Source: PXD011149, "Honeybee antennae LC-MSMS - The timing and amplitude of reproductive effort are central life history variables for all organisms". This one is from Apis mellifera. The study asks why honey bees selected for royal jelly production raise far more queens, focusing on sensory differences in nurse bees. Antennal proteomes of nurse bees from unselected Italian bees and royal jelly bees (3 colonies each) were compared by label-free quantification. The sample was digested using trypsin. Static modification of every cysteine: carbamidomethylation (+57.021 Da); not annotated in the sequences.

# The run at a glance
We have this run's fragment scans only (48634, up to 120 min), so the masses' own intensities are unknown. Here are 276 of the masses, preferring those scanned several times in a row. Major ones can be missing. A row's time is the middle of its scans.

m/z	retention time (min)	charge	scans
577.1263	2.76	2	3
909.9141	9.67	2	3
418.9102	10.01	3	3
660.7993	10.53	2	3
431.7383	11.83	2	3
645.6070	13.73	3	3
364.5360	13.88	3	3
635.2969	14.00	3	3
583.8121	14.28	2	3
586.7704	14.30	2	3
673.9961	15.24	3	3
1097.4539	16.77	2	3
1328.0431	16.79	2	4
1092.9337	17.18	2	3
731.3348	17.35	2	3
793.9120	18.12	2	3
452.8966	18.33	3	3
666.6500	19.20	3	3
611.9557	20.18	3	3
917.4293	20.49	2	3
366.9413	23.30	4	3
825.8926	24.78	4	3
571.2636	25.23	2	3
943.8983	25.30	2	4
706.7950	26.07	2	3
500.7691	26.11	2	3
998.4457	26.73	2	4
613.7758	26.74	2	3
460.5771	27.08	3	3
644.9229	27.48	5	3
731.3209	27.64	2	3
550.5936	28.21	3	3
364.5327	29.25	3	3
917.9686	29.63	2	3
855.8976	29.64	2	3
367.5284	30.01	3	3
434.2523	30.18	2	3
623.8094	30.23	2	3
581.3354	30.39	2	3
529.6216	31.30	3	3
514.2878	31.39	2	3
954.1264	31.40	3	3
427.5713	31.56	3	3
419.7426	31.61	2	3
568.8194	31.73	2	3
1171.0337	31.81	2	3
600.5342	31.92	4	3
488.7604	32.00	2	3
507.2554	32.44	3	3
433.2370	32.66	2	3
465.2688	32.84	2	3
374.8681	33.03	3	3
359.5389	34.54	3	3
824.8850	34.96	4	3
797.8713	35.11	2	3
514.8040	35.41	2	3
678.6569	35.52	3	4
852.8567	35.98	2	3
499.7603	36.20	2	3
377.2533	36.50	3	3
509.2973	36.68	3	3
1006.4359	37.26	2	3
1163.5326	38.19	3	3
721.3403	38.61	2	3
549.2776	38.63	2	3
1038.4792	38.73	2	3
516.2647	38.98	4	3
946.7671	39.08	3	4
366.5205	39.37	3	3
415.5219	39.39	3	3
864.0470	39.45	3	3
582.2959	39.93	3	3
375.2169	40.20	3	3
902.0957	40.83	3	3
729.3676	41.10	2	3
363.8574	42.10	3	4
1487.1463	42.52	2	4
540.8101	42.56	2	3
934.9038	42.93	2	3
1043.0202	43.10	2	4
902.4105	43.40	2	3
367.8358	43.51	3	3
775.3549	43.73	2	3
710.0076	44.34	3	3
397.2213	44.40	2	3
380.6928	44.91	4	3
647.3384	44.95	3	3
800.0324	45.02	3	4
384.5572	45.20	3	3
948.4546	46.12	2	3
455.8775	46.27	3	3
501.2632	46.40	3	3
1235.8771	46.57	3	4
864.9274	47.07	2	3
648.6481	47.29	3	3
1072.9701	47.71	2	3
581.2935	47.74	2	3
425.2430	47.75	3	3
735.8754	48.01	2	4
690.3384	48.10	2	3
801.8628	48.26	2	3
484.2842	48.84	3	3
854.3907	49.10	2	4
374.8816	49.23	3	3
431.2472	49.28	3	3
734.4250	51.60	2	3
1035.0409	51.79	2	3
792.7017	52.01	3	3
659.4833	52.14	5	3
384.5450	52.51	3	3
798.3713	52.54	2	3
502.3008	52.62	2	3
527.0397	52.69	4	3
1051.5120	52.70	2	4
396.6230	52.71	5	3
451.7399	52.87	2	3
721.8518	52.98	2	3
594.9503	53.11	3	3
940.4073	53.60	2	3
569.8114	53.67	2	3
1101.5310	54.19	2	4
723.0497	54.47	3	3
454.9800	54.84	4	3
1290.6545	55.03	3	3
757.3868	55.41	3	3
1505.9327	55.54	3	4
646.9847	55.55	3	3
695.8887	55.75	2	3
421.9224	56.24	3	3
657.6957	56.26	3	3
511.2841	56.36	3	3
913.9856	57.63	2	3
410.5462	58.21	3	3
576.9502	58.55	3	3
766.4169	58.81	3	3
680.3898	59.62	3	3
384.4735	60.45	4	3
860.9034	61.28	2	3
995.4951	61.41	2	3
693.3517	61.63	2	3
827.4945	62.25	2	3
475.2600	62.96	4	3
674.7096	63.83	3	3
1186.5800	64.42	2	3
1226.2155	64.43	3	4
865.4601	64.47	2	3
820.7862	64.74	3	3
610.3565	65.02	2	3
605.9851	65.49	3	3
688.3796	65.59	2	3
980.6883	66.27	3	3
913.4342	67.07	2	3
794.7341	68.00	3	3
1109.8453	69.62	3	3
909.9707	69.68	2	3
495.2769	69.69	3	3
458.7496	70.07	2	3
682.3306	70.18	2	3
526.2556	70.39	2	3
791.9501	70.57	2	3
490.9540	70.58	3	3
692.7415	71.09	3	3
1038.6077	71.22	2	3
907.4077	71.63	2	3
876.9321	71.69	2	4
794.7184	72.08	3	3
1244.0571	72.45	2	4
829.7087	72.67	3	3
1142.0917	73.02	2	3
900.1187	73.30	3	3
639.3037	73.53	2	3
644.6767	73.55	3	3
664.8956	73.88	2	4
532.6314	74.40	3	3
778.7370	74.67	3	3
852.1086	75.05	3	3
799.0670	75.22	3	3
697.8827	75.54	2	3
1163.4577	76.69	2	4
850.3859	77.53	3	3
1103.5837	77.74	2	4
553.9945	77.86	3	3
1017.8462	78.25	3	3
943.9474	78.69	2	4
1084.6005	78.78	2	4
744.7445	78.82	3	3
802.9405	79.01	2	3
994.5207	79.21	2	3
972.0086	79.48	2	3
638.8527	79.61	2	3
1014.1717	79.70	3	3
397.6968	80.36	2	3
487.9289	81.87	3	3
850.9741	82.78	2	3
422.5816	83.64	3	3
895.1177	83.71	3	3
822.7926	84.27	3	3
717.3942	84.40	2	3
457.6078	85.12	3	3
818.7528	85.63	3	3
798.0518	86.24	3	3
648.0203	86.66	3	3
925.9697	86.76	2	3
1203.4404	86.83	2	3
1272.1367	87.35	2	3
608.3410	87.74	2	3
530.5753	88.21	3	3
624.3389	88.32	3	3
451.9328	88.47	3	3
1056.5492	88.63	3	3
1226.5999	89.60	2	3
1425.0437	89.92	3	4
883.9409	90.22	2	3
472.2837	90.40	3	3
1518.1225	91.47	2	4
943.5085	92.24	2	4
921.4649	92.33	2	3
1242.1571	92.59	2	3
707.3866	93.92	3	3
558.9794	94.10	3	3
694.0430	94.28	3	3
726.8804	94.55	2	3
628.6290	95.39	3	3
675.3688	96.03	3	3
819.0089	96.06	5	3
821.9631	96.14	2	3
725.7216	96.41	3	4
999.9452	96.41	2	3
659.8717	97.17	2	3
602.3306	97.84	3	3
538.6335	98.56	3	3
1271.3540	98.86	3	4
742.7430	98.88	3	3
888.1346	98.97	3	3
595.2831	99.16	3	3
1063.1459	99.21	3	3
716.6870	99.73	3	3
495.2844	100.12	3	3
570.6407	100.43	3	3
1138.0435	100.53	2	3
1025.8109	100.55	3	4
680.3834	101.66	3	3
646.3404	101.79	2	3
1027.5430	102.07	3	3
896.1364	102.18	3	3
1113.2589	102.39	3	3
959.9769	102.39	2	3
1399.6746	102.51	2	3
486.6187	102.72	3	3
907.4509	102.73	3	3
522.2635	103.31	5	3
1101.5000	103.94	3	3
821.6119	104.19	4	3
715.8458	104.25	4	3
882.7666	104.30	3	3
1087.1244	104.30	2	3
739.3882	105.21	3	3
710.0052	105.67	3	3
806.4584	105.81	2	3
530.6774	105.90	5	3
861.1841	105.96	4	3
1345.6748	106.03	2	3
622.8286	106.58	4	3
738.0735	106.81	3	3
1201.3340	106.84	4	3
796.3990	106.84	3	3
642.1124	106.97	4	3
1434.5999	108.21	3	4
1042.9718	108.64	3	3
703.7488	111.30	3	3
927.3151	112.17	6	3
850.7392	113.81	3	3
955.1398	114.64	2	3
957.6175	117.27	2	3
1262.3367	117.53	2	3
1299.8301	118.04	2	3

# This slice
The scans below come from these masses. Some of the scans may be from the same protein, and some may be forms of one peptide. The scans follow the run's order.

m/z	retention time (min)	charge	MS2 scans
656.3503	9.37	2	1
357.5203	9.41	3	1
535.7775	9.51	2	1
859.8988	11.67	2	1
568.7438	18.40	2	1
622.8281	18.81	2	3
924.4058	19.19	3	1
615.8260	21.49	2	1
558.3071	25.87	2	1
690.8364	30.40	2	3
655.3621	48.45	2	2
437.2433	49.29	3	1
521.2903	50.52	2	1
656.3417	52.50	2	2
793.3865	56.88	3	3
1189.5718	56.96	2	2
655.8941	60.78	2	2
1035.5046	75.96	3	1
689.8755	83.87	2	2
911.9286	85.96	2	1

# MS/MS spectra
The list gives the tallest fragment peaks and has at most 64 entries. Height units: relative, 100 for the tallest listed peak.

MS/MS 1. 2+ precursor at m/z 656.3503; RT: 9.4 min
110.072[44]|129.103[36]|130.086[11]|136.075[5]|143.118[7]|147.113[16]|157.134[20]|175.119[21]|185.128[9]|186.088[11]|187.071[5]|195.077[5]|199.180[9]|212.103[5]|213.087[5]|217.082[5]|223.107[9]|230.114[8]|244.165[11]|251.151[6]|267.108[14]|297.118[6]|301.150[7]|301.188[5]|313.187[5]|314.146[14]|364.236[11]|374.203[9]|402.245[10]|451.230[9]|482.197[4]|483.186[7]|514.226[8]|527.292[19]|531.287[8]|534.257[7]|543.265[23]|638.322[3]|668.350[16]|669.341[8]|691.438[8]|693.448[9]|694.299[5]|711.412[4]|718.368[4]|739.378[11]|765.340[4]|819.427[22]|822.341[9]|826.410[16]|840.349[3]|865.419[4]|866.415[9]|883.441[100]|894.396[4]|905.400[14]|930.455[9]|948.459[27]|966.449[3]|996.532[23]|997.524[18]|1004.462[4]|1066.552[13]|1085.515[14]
Ion assignments: [(110.072, "imm(H)"), (129.103, "y1-18"), (130.086, "y1-17"), (147.113, "y1"), (199.180, "a2"), (364.236, "b3"), (483.186, "int HETD"), (534.257, "y9-18(2+)"), (543.265, "y9(2+)"), (718.368, "y6"), (819.427, "y7"), (930.455, "y8-18"), (948.459, "y8"), (1085.515, "y9")]
Best candidate: LIHETDQQTVK, almost certain, 99%
Another precursor seems to contribute: ANQLGSAHEVQR [z=2] - y1 175.119, b2 186.088, b3 314.146, y3 402.245, y4 531.287, y5 668.350, y8 883.441

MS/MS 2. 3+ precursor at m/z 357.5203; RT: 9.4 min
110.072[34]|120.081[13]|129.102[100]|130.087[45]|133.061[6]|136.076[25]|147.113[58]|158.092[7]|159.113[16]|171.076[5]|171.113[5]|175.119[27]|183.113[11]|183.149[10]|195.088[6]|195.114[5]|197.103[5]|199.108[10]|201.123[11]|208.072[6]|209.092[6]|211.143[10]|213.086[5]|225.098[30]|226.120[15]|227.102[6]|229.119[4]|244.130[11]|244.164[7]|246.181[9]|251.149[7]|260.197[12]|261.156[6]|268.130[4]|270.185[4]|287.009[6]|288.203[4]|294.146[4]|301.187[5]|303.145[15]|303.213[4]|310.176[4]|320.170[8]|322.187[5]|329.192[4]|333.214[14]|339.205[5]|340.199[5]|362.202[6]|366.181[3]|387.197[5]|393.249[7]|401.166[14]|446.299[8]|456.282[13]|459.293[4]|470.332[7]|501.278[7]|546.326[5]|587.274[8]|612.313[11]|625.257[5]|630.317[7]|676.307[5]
Ion assignments: [(110.072, "imm(H)"), (129.102, "y1-18"), (130.087, "y1-17"), (147.113, "y1"), (197.103, "a2"), (225.098, "b2"), (246.181, "y2"), (333.214, "y3"), (401.166, "int PTSD"), (446.299, "y4"), (625.257, "b6")]
Best candidate: SHPTSDLSVK, almost certain, 98%

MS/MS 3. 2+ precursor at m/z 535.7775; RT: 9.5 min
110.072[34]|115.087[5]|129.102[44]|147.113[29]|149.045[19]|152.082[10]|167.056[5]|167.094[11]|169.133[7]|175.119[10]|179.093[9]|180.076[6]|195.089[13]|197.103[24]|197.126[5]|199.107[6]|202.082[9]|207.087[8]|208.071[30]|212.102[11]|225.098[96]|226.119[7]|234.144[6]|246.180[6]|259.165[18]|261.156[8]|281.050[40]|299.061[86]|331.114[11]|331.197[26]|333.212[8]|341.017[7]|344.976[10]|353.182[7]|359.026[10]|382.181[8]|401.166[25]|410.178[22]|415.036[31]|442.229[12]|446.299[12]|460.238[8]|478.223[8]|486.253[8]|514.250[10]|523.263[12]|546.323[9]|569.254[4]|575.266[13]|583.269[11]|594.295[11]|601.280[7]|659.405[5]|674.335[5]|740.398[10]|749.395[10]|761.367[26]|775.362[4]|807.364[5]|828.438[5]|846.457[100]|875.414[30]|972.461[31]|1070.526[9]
Same neutral mass as scan 2, at another charge and at about the same time. Shared peaks include that scan's b2, y1, y2, y3 and y4.
Ion assignments: [(110.072, "imm(H)"), (129.102, "y1-18"), (147.113, "y1"), (197.103, "a2"), (207.087, "b2-18"), (225.098, "b2"), (246.180, "y2"), (333.212, "y3"), (401.166, "int PTSD"), (446.299, "y4"), (514.250, "int PTSDL"), (601.280, "int PTSDLS"), (749.395, "y7"), (807.364, "b8-18"), (828.438, "y8-18"), (846.457, "y8")]
Best candidate: SHPTSDLSVK, almost certain, 99%

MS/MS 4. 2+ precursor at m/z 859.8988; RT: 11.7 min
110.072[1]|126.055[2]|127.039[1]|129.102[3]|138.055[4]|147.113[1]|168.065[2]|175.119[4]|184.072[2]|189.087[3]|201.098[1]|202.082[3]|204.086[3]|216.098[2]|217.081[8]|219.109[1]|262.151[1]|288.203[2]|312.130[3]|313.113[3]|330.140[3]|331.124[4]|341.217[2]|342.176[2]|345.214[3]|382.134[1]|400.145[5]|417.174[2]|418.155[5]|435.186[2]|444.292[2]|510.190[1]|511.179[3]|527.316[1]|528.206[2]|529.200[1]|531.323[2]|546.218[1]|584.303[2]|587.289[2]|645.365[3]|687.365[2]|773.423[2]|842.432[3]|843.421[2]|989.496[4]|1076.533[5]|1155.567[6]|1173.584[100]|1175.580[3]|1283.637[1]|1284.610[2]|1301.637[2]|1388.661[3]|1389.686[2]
Ion assignments: [(175.119, "y1"), (184.072, "int NS-18"), (189.087, "a2"), (202.082, "int NS"), (216.098, "int SQ"), (217.081, "b2"), (288.203, "y2"), (312.130, "int NSQ-18"), (313.113, "b3-18"), (330.140, "int NSQ"), (331.124, "b3"), (400.145, "b4-18"), (417.174, "int SQNS"), (418.155, "b4"), (444.292, "y4"), (528.206, "b5-18"), (531.323, "y5"), (546.218, "b5"), (587.289, "y11(2+)"), (645.365, "y6"), (773.423, "y7"), (842.432, "y8-18"), (843.421, "y8-17"), (989.496, "y9"), (1076.533, "y10"), (1155.567, "y11-18"), (1173.584, "y11"), (1283.637, "y12-18"), (1284.610, "y12-17"), (1301.637, "y12"), (1388.661, "y13")]
Best candidate: SENSQPSESQNSGVLR, almost certain, 99%

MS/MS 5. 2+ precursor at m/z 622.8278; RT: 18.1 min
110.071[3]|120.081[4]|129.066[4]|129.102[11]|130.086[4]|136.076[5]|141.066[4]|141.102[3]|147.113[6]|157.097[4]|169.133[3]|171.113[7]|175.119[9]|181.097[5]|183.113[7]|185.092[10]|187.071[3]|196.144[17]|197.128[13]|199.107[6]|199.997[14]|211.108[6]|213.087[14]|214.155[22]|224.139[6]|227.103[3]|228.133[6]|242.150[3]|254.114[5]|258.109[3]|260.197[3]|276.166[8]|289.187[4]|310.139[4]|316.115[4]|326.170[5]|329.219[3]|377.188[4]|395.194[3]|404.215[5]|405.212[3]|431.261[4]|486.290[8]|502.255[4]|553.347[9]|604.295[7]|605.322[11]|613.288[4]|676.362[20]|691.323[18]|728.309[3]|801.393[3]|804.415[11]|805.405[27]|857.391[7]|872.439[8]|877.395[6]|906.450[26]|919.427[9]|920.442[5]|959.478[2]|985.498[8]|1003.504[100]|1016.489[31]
Ion assignments: [(171.113, "int PT-28"), (175.119, "y1"), (181.097, "int PT-18"), (199.107, "int PT"), (214.155, "a2"), (224.139, "b2-18"), (242.150, "b2"), (276.166, "y2"), (405.212, "y3"), (502.255, "y9(2+)"), (605.322, "y5"), (676.362, "y6"), (805.405, "y7"), (906.450, "y8"), (985.498, "y9-18"), (1003.504, "y9")]
Best candidate: QLPTEATVETR, almost certain, 99%
Another precursor seems to contribute: INPDLSAEDAAK [z=2] - y1 147.113, b2 228.133, y3 289.187, y4 404.215, y6 604.295, y7 691.323, y10 1016.489

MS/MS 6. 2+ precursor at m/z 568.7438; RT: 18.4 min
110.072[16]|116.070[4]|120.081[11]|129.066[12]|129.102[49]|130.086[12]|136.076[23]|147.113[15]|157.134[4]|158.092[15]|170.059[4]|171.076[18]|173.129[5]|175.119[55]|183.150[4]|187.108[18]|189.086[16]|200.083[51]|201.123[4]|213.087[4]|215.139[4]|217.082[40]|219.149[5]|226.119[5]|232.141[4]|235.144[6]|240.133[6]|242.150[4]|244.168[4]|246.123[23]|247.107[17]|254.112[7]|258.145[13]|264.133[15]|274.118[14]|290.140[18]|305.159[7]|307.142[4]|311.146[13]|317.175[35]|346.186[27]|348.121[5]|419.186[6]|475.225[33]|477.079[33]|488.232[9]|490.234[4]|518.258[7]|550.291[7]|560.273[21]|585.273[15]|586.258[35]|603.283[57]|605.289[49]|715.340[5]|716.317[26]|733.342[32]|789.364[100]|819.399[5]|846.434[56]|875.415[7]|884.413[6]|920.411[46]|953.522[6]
Ion assignments: [(158.092, "y1-17"), (175.119, "y1"), (189.086, "a2"), (217.082, "b2"), (346.186, "y3"), (348.121, "b3"), (475.225, "y4"), (585.273, "y5-18"), (586.258, "y5-17"), (603.283, "y5"), (789.364, "y6"), (920.411, "y7")]
Best candidate: TDMWQEGNR, almost certain, 99%
Another precursor seems to contribute: QYLQSVEDR [z=2] - y3 419.186, y4 518.258, y5 605.289, y6 733.342, y7 846.434

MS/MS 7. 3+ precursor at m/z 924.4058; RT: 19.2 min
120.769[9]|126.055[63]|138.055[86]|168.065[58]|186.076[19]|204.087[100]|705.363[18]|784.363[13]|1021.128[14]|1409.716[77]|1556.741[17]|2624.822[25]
Ion assignments: no assignments
Best candidate: none found

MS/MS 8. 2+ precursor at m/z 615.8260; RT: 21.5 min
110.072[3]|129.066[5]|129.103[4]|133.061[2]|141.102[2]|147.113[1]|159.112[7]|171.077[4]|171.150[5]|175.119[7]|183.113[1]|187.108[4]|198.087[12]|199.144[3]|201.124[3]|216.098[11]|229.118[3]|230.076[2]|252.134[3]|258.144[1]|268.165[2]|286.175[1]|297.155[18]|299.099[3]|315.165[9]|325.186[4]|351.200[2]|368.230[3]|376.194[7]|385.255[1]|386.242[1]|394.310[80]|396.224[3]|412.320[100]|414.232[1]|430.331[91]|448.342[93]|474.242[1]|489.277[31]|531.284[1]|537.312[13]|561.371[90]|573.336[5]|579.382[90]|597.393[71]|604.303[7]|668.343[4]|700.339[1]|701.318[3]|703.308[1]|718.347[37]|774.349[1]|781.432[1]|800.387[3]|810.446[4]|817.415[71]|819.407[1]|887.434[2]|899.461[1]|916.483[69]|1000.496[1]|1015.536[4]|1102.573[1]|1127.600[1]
Ion assignments: [(129.066, "b2"), (175.119, "y1"), (198.087, "b3-18"), (216.098, "b3"), (258.144, "int ASV"), (268.165, "int SVV-18"), (286.175, "int SVV"), (297.155, "b4-18"), (315.165, "b4"), (376.194, "y4"), (386.242, "a5"), (396.224, "b5-18"), (414.232, "b5"), (489.277, "y5"), (604.303, "y6"), (700.339, "y7-18"), (701.318, "y7-17"), (718.347, "y7"), (800.387, "y8-17"), (817.415, "y8"), (899.461, "y9-17"), (916.483, "y9"), (1102.573, "y11")]
Best candidate: GASVVVNDLGGSR, almost certain, 99%

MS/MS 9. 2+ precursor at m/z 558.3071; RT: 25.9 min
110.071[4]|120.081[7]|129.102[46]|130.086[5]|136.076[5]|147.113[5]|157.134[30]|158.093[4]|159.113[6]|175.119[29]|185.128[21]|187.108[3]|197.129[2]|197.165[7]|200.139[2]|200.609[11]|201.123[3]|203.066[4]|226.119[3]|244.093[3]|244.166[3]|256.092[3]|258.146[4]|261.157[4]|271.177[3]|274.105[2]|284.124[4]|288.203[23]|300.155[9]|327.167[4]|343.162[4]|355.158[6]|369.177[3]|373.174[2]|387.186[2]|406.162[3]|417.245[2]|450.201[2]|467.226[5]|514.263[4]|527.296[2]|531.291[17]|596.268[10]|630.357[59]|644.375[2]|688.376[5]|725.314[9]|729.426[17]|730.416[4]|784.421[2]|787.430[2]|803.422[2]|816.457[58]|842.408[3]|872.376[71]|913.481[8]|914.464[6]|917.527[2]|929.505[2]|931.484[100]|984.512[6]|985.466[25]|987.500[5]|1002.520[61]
Ion assignments: [(157.134, "a2"), (158.093, "y1-17"), (159.113, "int SV-28"), (175.119, "y1"), (185.128, "b2"), (187.108, "int SV"), (203.066, "int DS"), (244.093, "int NE"), (256.092, "int ADS-18"), (271.177, "y2-17"), (274.105, "int ADS"), (288.203, "y2"), (300.155, "b3"), (343.162, "int VNE"), (369.177, "b4-18"), (373.174, "int ADSV"), (387.186, "b4"), (417.245, "y3"), (514.263, "y4-17"), (531.291, "y4"), (630.357, "y5"), (729.426, "y6"), (816.457, "y7"), (913.481, "y8-18"), (914.464, "y8-17"), (931.484, "y8"), (984.512, "y9-18"), (1002.520, "y9")]
Best candidate: IADSVVNEIR, almost certain, 99%

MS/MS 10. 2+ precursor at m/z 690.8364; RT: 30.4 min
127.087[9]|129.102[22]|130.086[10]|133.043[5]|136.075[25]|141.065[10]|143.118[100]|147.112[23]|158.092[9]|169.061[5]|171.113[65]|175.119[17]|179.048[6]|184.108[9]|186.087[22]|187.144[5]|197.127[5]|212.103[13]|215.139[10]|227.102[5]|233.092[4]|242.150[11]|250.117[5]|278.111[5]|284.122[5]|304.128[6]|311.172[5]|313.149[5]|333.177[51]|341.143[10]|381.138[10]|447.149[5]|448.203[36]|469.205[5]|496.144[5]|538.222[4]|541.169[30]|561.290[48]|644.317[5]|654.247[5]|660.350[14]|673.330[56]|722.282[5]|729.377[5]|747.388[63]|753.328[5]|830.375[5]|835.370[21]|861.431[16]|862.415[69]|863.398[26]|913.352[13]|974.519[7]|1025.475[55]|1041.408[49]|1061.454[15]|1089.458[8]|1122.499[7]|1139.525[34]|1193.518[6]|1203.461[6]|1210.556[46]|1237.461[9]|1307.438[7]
Ion assignments: [(129.102, "y1-18"), (130.086, "y1-17"), (136.075, "imm(Y)"), (143.118, "a2"), (147.112, "y1"), (158.092, "int AN-28"), (171.113, "b2"), (186.087, "int AN"), (242.150, "b3"), (250.117, "int NY-28"), (278.111, "int NY"), (333.177, "y3"), (448.203, "y4"), (561.290, "y5"), (660.350, "y6"), (729.377, "y7-18"), (747.388, "y7"), (862.415, "y8"), (1025.475, "y9"), (1122.499, "y10-17"), (1139.525, "y10"), (1210.556, "y11")]
Best candidate: AVANYDSVLDGEK, almost certain, 99%

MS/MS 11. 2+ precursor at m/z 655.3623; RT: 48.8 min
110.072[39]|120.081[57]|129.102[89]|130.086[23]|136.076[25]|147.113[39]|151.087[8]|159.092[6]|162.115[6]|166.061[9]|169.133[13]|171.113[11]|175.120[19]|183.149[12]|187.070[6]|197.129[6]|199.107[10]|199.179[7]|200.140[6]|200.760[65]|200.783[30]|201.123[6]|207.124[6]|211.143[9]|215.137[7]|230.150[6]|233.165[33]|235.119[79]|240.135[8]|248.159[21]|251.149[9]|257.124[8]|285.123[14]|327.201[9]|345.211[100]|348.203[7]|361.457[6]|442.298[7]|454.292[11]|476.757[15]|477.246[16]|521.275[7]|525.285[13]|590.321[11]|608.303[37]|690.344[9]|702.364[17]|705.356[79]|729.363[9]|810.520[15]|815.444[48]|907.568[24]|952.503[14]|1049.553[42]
Ion assignments: [(110.072, "imm(H)"), (120.081, "imm(F)"), (129.102, "y1-18"), (130.086, "y1-17"), (147.113, "y1"), (171.113, "int PT-28"), (183.149, "int LP-28"), (199.107, "int PT"), (207.124, "int PH-28"), (211.143, "int LP"), (230.150, "y2-18"), (233.165, "a2"), (235.119, "int PH"), (248.159, "y2"), (251.149, "int HI"), (327.201, "y3-18"), (345.211, "y3"), (348.203, "int LPH"), (476.757, "y8(2+)"), (477.246, "int PHIE"), (525.285, "y9(2+)"), (702.364, "y6"), (705.356, "int PHIELD"), (815.444, "y7"), (952.503, "y8"), (1049.553, "y9")]
Best candidate: FLPHIELDPTK, almost certain, 99%

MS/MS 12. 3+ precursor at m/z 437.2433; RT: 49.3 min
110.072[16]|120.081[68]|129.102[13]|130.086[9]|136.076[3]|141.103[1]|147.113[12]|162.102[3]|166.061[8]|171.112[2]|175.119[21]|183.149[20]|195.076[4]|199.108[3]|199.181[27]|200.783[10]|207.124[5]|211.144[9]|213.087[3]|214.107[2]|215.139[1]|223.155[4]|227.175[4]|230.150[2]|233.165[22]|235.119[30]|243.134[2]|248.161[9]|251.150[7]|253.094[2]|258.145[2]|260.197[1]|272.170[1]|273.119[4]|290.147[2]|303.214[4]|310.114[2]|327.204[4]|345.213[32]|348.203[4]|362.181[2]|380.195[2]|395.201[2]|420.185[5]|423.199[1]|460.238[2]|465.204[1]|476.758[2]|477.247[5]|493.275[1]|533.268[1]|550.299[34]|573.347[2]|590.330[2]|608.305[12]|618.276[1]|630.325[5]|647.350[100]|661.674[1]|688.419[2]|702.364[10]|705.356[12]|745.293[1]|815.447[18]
Same neutral mass as scan 11, at another charge. The peaks in common include scan 11's y1, y2, y3, y6, y7 and y8(2+).
Ion assignments: [(110.072, "imm(H)"), (120.081, "imm(F)"), (129.102, "y1-18"), (130.086, "y1-17"), (147.113, "y1"), (230.150, "y2-18"), (233.165, "a2"), (248.161, "y2"), (327.204, "y3-18"), (345.213, "y3"), (348.203, "int LPH"), (362.181, "int HIE-18"), (380.195, "int HIE"), (460.238, "y4"), (476.758, "y8(2+)"), (477.247, "int PHIE"), (493.275, "int HIEL"), (590.330, "int PHIEL"), (702.364, "y6"), (705.356, "int PHIELD"), (815.447, "y7")]
Best candidate: FLPHIELDPTK, almost certain, 99%

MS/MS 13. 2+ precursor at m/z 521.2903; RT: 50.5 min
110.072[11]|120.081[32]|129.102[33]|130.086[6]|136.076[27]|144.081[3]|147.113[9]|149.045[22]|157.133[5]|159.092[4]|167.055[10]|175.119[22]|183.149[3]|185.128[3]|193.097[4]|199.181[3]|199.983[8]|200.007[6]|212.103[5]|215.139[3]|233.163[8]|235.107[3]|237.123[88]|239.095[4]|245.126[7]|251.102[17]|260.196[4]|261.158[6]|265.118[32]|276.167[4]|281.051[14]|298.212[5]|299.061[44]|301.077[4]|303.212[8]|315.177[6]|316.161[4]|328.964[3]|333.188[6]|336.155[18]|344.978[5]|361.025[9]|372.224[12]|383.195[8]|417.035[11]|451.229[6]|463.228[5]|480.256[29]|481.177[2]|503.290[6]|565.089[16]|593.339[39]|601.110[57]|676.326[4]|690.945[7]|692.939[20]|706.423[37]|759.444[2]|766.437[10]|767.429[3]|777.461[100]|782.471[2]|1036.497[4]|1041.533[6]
Ion assignments: [(120.081, "imm(F)"), (136.076, "imm(Y)"), (157.133, "int AL-28"), (175.119, "y1"), (185.128, "int AL"), (233.163, "int LF-28"), (235.107, "int YA"), (237.123, "a2"), (245.126, "y2-17"), (261.158, "int LF"), (265.118, "b2"), (298.212, "int ALL"), (315.177, "y3-18"), (316.161, "y3-17"), (333.188, "y3"), (336.155, "b3"), (463.228, "y4-17"), (480.256, "y4"), (593.339, "y5"), (706.423, "y6"), (759.444, "y7-18"), (777.461, "y7")]
Best candidate: TYALLFASR, almost certain, 99%

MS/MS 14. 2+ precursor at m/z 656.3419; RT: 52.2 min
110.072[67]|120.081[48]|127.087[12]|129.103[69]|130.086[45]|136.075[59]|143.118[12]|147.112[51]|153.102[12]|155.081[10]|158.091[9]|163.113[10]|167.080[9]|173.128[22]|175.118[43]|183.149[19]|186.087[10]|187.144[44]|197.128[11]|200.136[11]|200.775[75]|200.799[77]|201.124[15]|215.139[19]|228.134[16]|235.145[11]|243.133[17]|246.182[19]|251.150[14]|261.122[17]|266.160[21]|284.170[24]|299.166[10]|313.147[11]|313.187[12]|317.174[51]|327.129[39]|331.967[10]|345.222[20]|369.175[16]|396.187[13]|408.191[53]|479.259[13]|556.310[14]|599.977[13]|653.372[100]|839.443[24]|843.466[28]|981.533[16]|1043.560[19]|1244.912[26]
Ion assignments: [(120.081, "imm(F)"), (129.103, "y1-18"), (130.086, "y1-17"), (136.075, "imm(Y)"), (147.112, "y1"), (246.182, "y2"), (313.147, "b3-18"), (408.191, "int PYF"), (556.310, "y4"), (653.372, "y5"), (839.443, "y6"), (981.533, "y8")]
Best candidate: TTQAAWPYFVK, almost certain, 99%

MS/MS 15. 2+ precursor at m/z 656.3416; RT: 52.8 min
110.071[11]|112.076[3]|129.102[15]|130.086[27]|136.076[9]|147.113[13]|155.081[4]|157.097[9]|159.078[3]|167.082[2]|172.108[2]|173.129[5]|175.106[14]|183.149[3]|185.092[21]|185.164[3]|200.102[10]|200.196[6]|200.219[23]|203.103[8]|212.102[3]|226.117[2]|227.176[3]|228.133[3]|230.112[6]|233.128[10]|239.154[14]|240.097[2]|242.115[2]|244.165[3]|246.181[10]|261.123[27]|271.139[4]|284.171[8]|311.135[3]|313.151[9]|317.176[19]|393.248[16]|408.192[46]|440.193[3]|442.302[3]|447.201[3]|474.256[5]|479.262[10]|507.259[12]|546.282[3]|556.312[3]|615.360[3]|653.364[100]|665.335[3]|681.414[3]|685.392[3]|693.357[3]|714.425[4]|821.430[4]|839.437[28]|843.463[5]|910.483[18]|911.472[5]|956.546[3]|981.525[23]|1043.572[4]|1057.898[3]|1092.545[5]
The same precursor as scan 14. Recurring here: that scan's y1, y2, y4, y5, y6 and y8.
Ion assignments: [(129.102, "y1-18"), (130.086, "y1-17"), (136.076, "imm(Y)"), (147.113, "y1"), (172.108, "int QA-28"), (175.106, "a2"), (185.092, "b2-18"), (200.102, "int QA"), (203.103, "b2"), (212.102, "int TQ-18"), (230.112, "int TQ"), (233.128, "int PY-28"), (246.181, "y2"), (261.123, "int PY"), (271.139, "int QAA"), (313.151, "b3-18"), (393.248, "y3"), (408.192, "int PYF"), (447.201, "int WPY"), (507.259, "int PYFV"), (556.312, "y4"), (653.364, "y5"), (839.437, "y6"), (910.483, "y7"), (981.525, "y8"), (1092.545, "y9-17")]
Best candidate: TTQAAWPYFVK, almost certain, 99%

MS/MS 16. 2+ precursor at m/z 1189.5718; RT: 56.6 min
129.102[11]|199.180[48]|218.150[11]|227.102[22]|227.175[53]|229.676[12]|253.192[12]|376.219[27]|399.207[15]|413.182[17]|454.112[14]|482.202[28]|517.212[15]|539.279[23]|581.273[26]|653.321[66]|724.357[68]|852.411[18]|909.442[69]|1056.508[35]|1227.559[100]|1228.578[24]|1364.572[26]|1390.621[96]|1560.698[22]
Ion assignments: [(129.102, "y1-18"), (199.180, "a2"), (218.150, "y2"), (227.175, "b2"), (376.219, "y4"), (482.202, "int YGNF"), (539.279, "y5"), (653.321, "y6"), (724.357, "y7"), (852.411, "y8"), (909.442, "y9"), (1056.508, "y10"), (1227.559, "y12"), (1390.621, "y13")]
Best candidate: IIMTASNSGLYGNFGQANYSAAK, almost certain, 99%

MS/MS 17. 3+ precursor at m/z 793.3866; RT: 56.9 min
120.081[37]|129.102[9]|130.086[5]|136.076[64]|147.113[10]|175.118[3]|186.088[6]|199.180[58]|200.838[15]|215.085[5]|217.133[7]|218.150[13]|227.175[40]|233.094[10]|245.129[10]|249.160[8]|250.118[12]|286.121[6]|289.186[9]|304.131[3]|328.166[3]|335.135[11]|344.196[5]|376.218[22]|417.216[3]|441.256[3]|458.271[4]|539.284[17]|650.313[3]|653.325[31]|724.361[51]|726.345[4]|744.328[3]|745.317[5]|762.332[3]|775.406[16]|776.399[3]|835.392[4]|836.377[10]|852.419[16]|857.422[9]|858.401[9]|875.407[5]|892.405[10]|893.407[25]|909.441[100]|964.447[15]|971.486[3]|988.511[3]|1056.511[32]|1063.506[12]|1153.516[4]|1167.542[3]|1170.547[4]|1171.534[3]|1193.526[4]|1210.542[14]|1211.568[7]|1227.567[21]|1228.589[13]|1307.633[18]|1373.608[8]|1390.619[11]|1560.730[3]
The same neutral mass as scan 16, in a different charge state and at about the same time. Shared peaks include that scan's y4, y5, y6, y7, y8, y9, y10 and y12.
Ion assignments: [(120.081, "imm(F)"), (129.102, "y1-18"), (130.086, "y1-17"), (136.076, "imm(Y)"), (147.113, "y1"), (186.088, "int GQ"), (199.180, "a2"), (215.085, "int MT-18"), (218.150, "y2"), (227.175, "b2"), (233.094, "int MT"), (245.129, "int IM"), (286.121, "int MTA-18"), (289.186, "y3"), (304.131, "int MTA"), (335.135, "int YGN"), (376.218, "y4"), (417.216, "int IMTA"), (441.256, "b4-18"), (539.284, "y5"), (653.325, "y6"), (724.361, "y7"), (835.392, "y8-17"), (852.419, "y8"), (857.422, "b9-18"), (858.401, "b9-17"), (909.441, "y9"), (971.486, "b10-17"), (988.511, "b10"), (1056.511, "y10"), (1153.516, "y11-17"), (1170.547, "y11"), (1210.542, "y12-17"), (1227.567, "y12"), (1373.608, "y13-17"), (1560.730, "y15")]
Best candidate: IIMTASNSGLYGNFGQANYSAAK, almost certain, 99%

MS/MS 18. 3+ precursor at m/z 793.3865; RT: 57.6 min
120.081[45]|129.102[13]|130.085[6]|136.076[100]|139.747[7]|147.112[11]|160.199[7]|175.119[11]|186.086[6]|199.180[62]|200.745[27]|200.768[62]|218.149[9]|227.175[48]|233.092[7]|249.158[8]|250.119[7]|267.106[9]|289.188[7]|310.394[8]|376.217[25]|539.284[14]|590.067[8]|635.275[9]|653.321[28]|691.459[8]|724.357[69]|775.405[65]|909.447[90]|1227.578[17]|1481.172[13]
The same precursor as scan 17. Recurring here: scan 17's y2, y3, y4, y5, y6, y7, y9 and y12.
Ion assignments: [(120.081, "imm(F)"), (129.102, "y1-18"), (130.085, "y1-17"), (136.076, "imm(Y)"), (147.112, "y1"), (186.086, "int GQ"), (199.180, "a2"), (218.149, "y2"), (227.175, "b2"), (233.092, "int MT"), (289.188, "y3"), (376.217, "y4"), (539.284, "y5"), (653.321, "y6"), (724.357, "y7"), (909.447, "y9"), (1227.578, "y12")]
Best candidate: IIMTASNSGLYGNFGQANYSAAK, highly likely, 90%

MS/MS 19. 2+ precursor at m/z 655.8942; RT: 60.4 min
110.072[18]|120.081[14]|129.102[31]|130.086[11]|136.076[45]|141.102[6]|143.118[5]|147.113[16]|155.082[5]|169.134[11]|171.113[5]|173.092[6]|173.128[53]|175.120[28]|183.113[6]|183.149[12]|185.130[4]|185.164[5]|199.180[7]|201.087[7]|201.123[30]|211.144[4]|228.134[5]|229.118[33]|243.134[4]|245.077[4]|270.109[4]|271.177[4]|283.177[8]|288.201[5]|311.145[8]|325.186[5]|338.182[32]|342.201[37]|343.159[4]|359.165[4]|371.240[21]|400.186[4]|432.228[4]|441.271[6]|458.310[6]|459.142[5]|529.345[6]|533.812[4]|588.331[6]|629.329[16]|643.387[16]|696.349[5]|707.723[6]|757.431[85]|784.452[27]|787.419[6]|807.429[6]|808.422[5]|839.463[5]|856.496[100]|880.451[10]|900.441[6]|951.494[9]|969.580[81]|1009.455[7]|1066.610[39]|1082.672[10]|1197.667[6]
Ion assignments: [(143.118, "int GI-28"), (171.113, "int GI"), (175.120, "y1"), (201.123, "a2"), (229.118, "b2"), (271.177, "y2-17"), (288.201, "y2"), (342.201, "b3"), (441.271, "int DILV"), (458.310, "y4"), (529.345, "y5"), (643.387, "y6"), (757.431, "y7"), (839.463, "y8-17"), (856.496, "y8"), (969.580, "y9"), (1082.672, "y10")]
Best candidate: IDILVNNAGILR, almost certain, 99%

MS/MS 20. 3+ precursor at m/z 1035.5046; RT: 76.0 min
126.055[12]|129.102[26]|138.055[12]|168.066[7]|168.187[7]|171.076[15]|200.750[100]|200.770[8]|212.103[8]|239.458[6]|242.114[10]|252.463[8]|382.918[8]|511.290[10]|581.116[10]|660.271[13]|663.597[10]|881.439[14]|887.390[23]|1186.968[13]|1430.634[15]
Ion assignments: no assignments
Best candidate: not identified

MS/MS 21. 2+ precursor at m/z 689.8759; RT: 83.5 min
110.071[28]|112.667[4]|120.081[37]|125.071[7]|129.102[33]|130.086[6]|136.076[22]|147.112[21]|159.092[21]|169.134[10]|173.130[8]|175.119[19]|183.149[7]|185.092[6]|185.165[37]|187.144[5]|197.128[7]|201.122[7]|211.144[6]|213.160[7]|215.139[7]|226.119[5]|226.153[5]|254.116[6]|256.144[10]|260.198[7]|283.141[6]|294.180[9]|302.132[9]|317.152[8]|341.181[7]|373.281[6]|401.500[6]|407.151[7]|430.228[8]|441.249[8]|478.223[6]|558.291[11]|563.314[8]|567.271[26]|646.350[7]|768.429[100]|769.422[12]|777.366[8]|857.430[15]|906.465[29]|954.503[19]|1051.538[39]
Ion assignments: [(120.081, "imm(F)"), (129.102, "y1-18"), (130.086, "y1-17"), (136.076, "imm(Y)"), (147.112, "y1"), (159.092, "imm(W)"), (183.149, "int PL-28"), (185.165, "a2"), (187.144, "int LT-28"), (197.128, "int LT-18"), (211.144, "int PL"), (213.160, "b2"), (215.139, "int LT"), (558.291, "y4"), (768.429, "y6"), (954.503, "y7")]
Best candidate: IVDPWPLTFYK, almost certain, 98%

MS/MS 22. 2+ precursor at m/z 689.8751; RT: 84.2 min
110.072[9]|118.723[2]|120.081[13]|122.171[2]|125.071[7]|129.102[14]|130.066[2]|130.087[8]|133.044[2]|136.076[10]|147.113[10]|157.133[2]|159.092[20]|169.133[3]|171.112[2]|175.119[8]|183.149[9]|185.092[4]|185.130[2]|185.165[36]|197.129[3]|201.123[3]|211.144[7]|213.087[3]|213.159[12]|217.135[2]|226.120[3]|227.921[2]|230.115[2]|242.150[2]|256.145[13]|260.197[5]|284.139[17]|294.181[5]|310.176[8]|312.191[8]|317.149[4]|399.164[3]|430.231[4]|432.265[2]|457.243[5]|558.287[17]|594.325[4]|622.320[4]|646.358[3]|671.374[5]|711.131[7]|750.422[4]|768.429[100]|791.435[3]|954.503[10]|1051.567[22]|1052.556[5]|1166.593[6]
The same precursor as scan 21. Recurring here: that scan's b2, y1, y4, y6 and y7.
Ion assignments: [(120.081, "imm(F)"), (129.102, "y1-18"), (130.087, "y1-17"), (136.076, "imm(Y)"), (147.113, "y1"), (159.092, "imm(W)"), (183.149, "int PL-28"), (185.092, "int DP-28"), (185.165, "a2"), (211.144, "int PL"), (213.087, "int DP"), (213.159, "b2"), (256.145, "int PW-28"), (284.139, "int PW"), (294.181, "int PLT-18"), (310.176, "y2"), (312.191, "int PLT"), (399.164, "int DPW"), (457.243, "y3"), (558.287, "y4"), (622.320, "int PLTFY"), (671.374, "y5"), (750.422, "y6-18"), (768.429, "y6"), (954.503, "y7"), (1051.567, "y8"), (1166.593, "y9")]
Best candidate: IVDPWPLTFYK, almost certain, 99%

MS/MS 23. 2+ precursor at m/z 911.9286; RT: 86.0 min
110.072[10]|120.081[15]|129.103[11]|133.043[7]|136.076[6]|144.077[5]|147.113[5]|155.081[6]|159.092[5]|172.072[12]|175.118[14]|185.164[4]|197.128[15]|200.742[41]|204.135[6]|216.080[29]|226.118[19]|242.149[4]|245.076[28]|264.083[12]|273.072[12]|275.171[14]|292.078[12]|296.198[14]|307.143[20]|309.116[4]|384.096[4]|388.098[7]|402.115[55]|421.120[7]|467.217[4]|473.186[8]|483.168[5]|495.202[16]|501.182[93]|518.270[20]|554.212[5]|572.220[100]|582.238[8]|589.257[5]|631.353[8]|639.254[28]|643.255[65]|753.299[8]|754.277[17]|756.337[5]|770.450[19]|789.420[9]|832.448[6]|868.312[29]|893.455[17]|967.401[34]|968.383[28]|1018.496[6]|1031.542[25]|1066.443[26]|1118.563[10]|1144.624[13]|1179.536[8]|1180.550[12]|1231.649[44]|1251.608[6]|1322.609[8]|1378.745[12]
Ion assignments: [(129.103, "y1-18"), (133.043, "a1"), (147.113, "y1"), (159.092, "imm(W)"), (204.135, "y2"), (264.083, "a2"), (275.171, "y3"), (292.078, "b2"), (421.120, "b3"), (518.270, "y5"), (631.353, "y6"), (789.420, "y8"), (1031.542, "y10"), (1144.624, "y11"), (1231.649, "y12")]
Best candidate: CMENGSIIESALGWAGK, almost certain, 99%

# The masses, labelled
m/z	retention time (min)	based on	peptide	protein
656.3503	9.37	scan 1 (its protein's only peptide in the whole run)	LIHETDQQTVK	Synaptic vesicle glycoprotein 2C-like (A0A7M7IF46) (rests on one peptide)
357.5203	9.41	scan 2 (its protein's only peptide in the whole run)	SHPTSDLSVK	Serine protease K12H4.7 (A0A7M7GKS8) (rests on one peptide)
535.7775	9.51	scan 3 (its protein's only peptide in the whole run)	SHPTSDLSVK	Serine protease K12H4.7 (A0A7M7GKS8) (rests on one peptide)
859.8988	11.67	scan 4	SENSQPSESQNSGVLR	Peroxisomal multifunctional enzyme type 2 (A0A7M7H4U4)
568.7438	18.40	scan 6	TDMWQEGNR	Peroxisomal multifunctional enzyme type 2 (A0A7M7H4U4)
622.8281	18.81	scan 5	QLPTEATVETR	Peroxisomal multifunctional enzyme type 2 (A0A7M7H4U4)
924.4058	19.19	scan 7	unknown	-
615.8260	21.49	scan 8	GASVVVNDLGGSR	Peroxisomal multifunctional enzyme type 2 (A0A7M7H4U4)
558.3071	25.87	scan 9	IADSVVNEIR	Peroxisomal multifunctional enzyme type 2 (A0A7M7H4U4)
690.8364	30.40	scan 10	AVANYDSVLDGEK	Peroxisomal multifunctional enzyme type 2 (A0A7M7H4U4)
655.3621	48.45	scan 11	FLPHIELDPTK	Peroxisomal multifunctional enzyme type 2 (A0A7M7H4U4)
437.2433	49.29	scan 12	FLPHIELDPTK	Peroxisomal multifunctional enzyme type 2 (A0A7M7H4U4)
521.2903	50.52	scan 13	TYALLFASR	Peroxisomal multifunctional enzyme type 2 (A0A7M7H4U4)
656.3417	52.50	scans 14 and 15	TTQAAWPYFVK	Peroxisomal multifunctional enzyme type 2 (A0A7M7H4U4)
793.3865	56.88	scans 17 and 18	IIMTASNSGLYGNFGQANYSAAK	Peroxisomal multifunctional enzyme type 2 (A0A7M7H4U4)
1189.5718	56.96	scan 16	IIMTASNSGLYGNFGQANYSAAK	Peroxisomal multifunctional enzyme type 2 (A0A7M7H4U4)
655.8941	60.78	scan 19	IDILVNNAGILR	Peroxisomal multifunctional enzyme type 2 (A0A7M7H4U4)
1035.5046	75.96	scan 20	unknown	-
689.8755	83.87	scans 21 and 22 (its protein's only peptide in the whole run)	IVDPWPLTFYK	Lysophospholipid acyltransferase 7 (A0A7M7R867) (rests on one peptide)
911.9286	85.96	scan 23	CMENGSIIESALGWAGK	Peroxisomal multifunctional enzyme type 2 (A0A7M7H4U4)

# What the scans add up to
- Scans 4, 5, 6, 8, 9, 10, 11, 12, 13, 14, 15, 16, 17, 18, 19 and 23: 12 peptides of Peroxisomal multifunctional enzyme type 2 (LOC409986, A0A7M7H4U4). These scans cover residues 25-46, 55-64, 70-82, 94-105, 131-141, 147-169, 231-247, 306-321, 380-390, 403-413 and 564-572 of its 727 residues.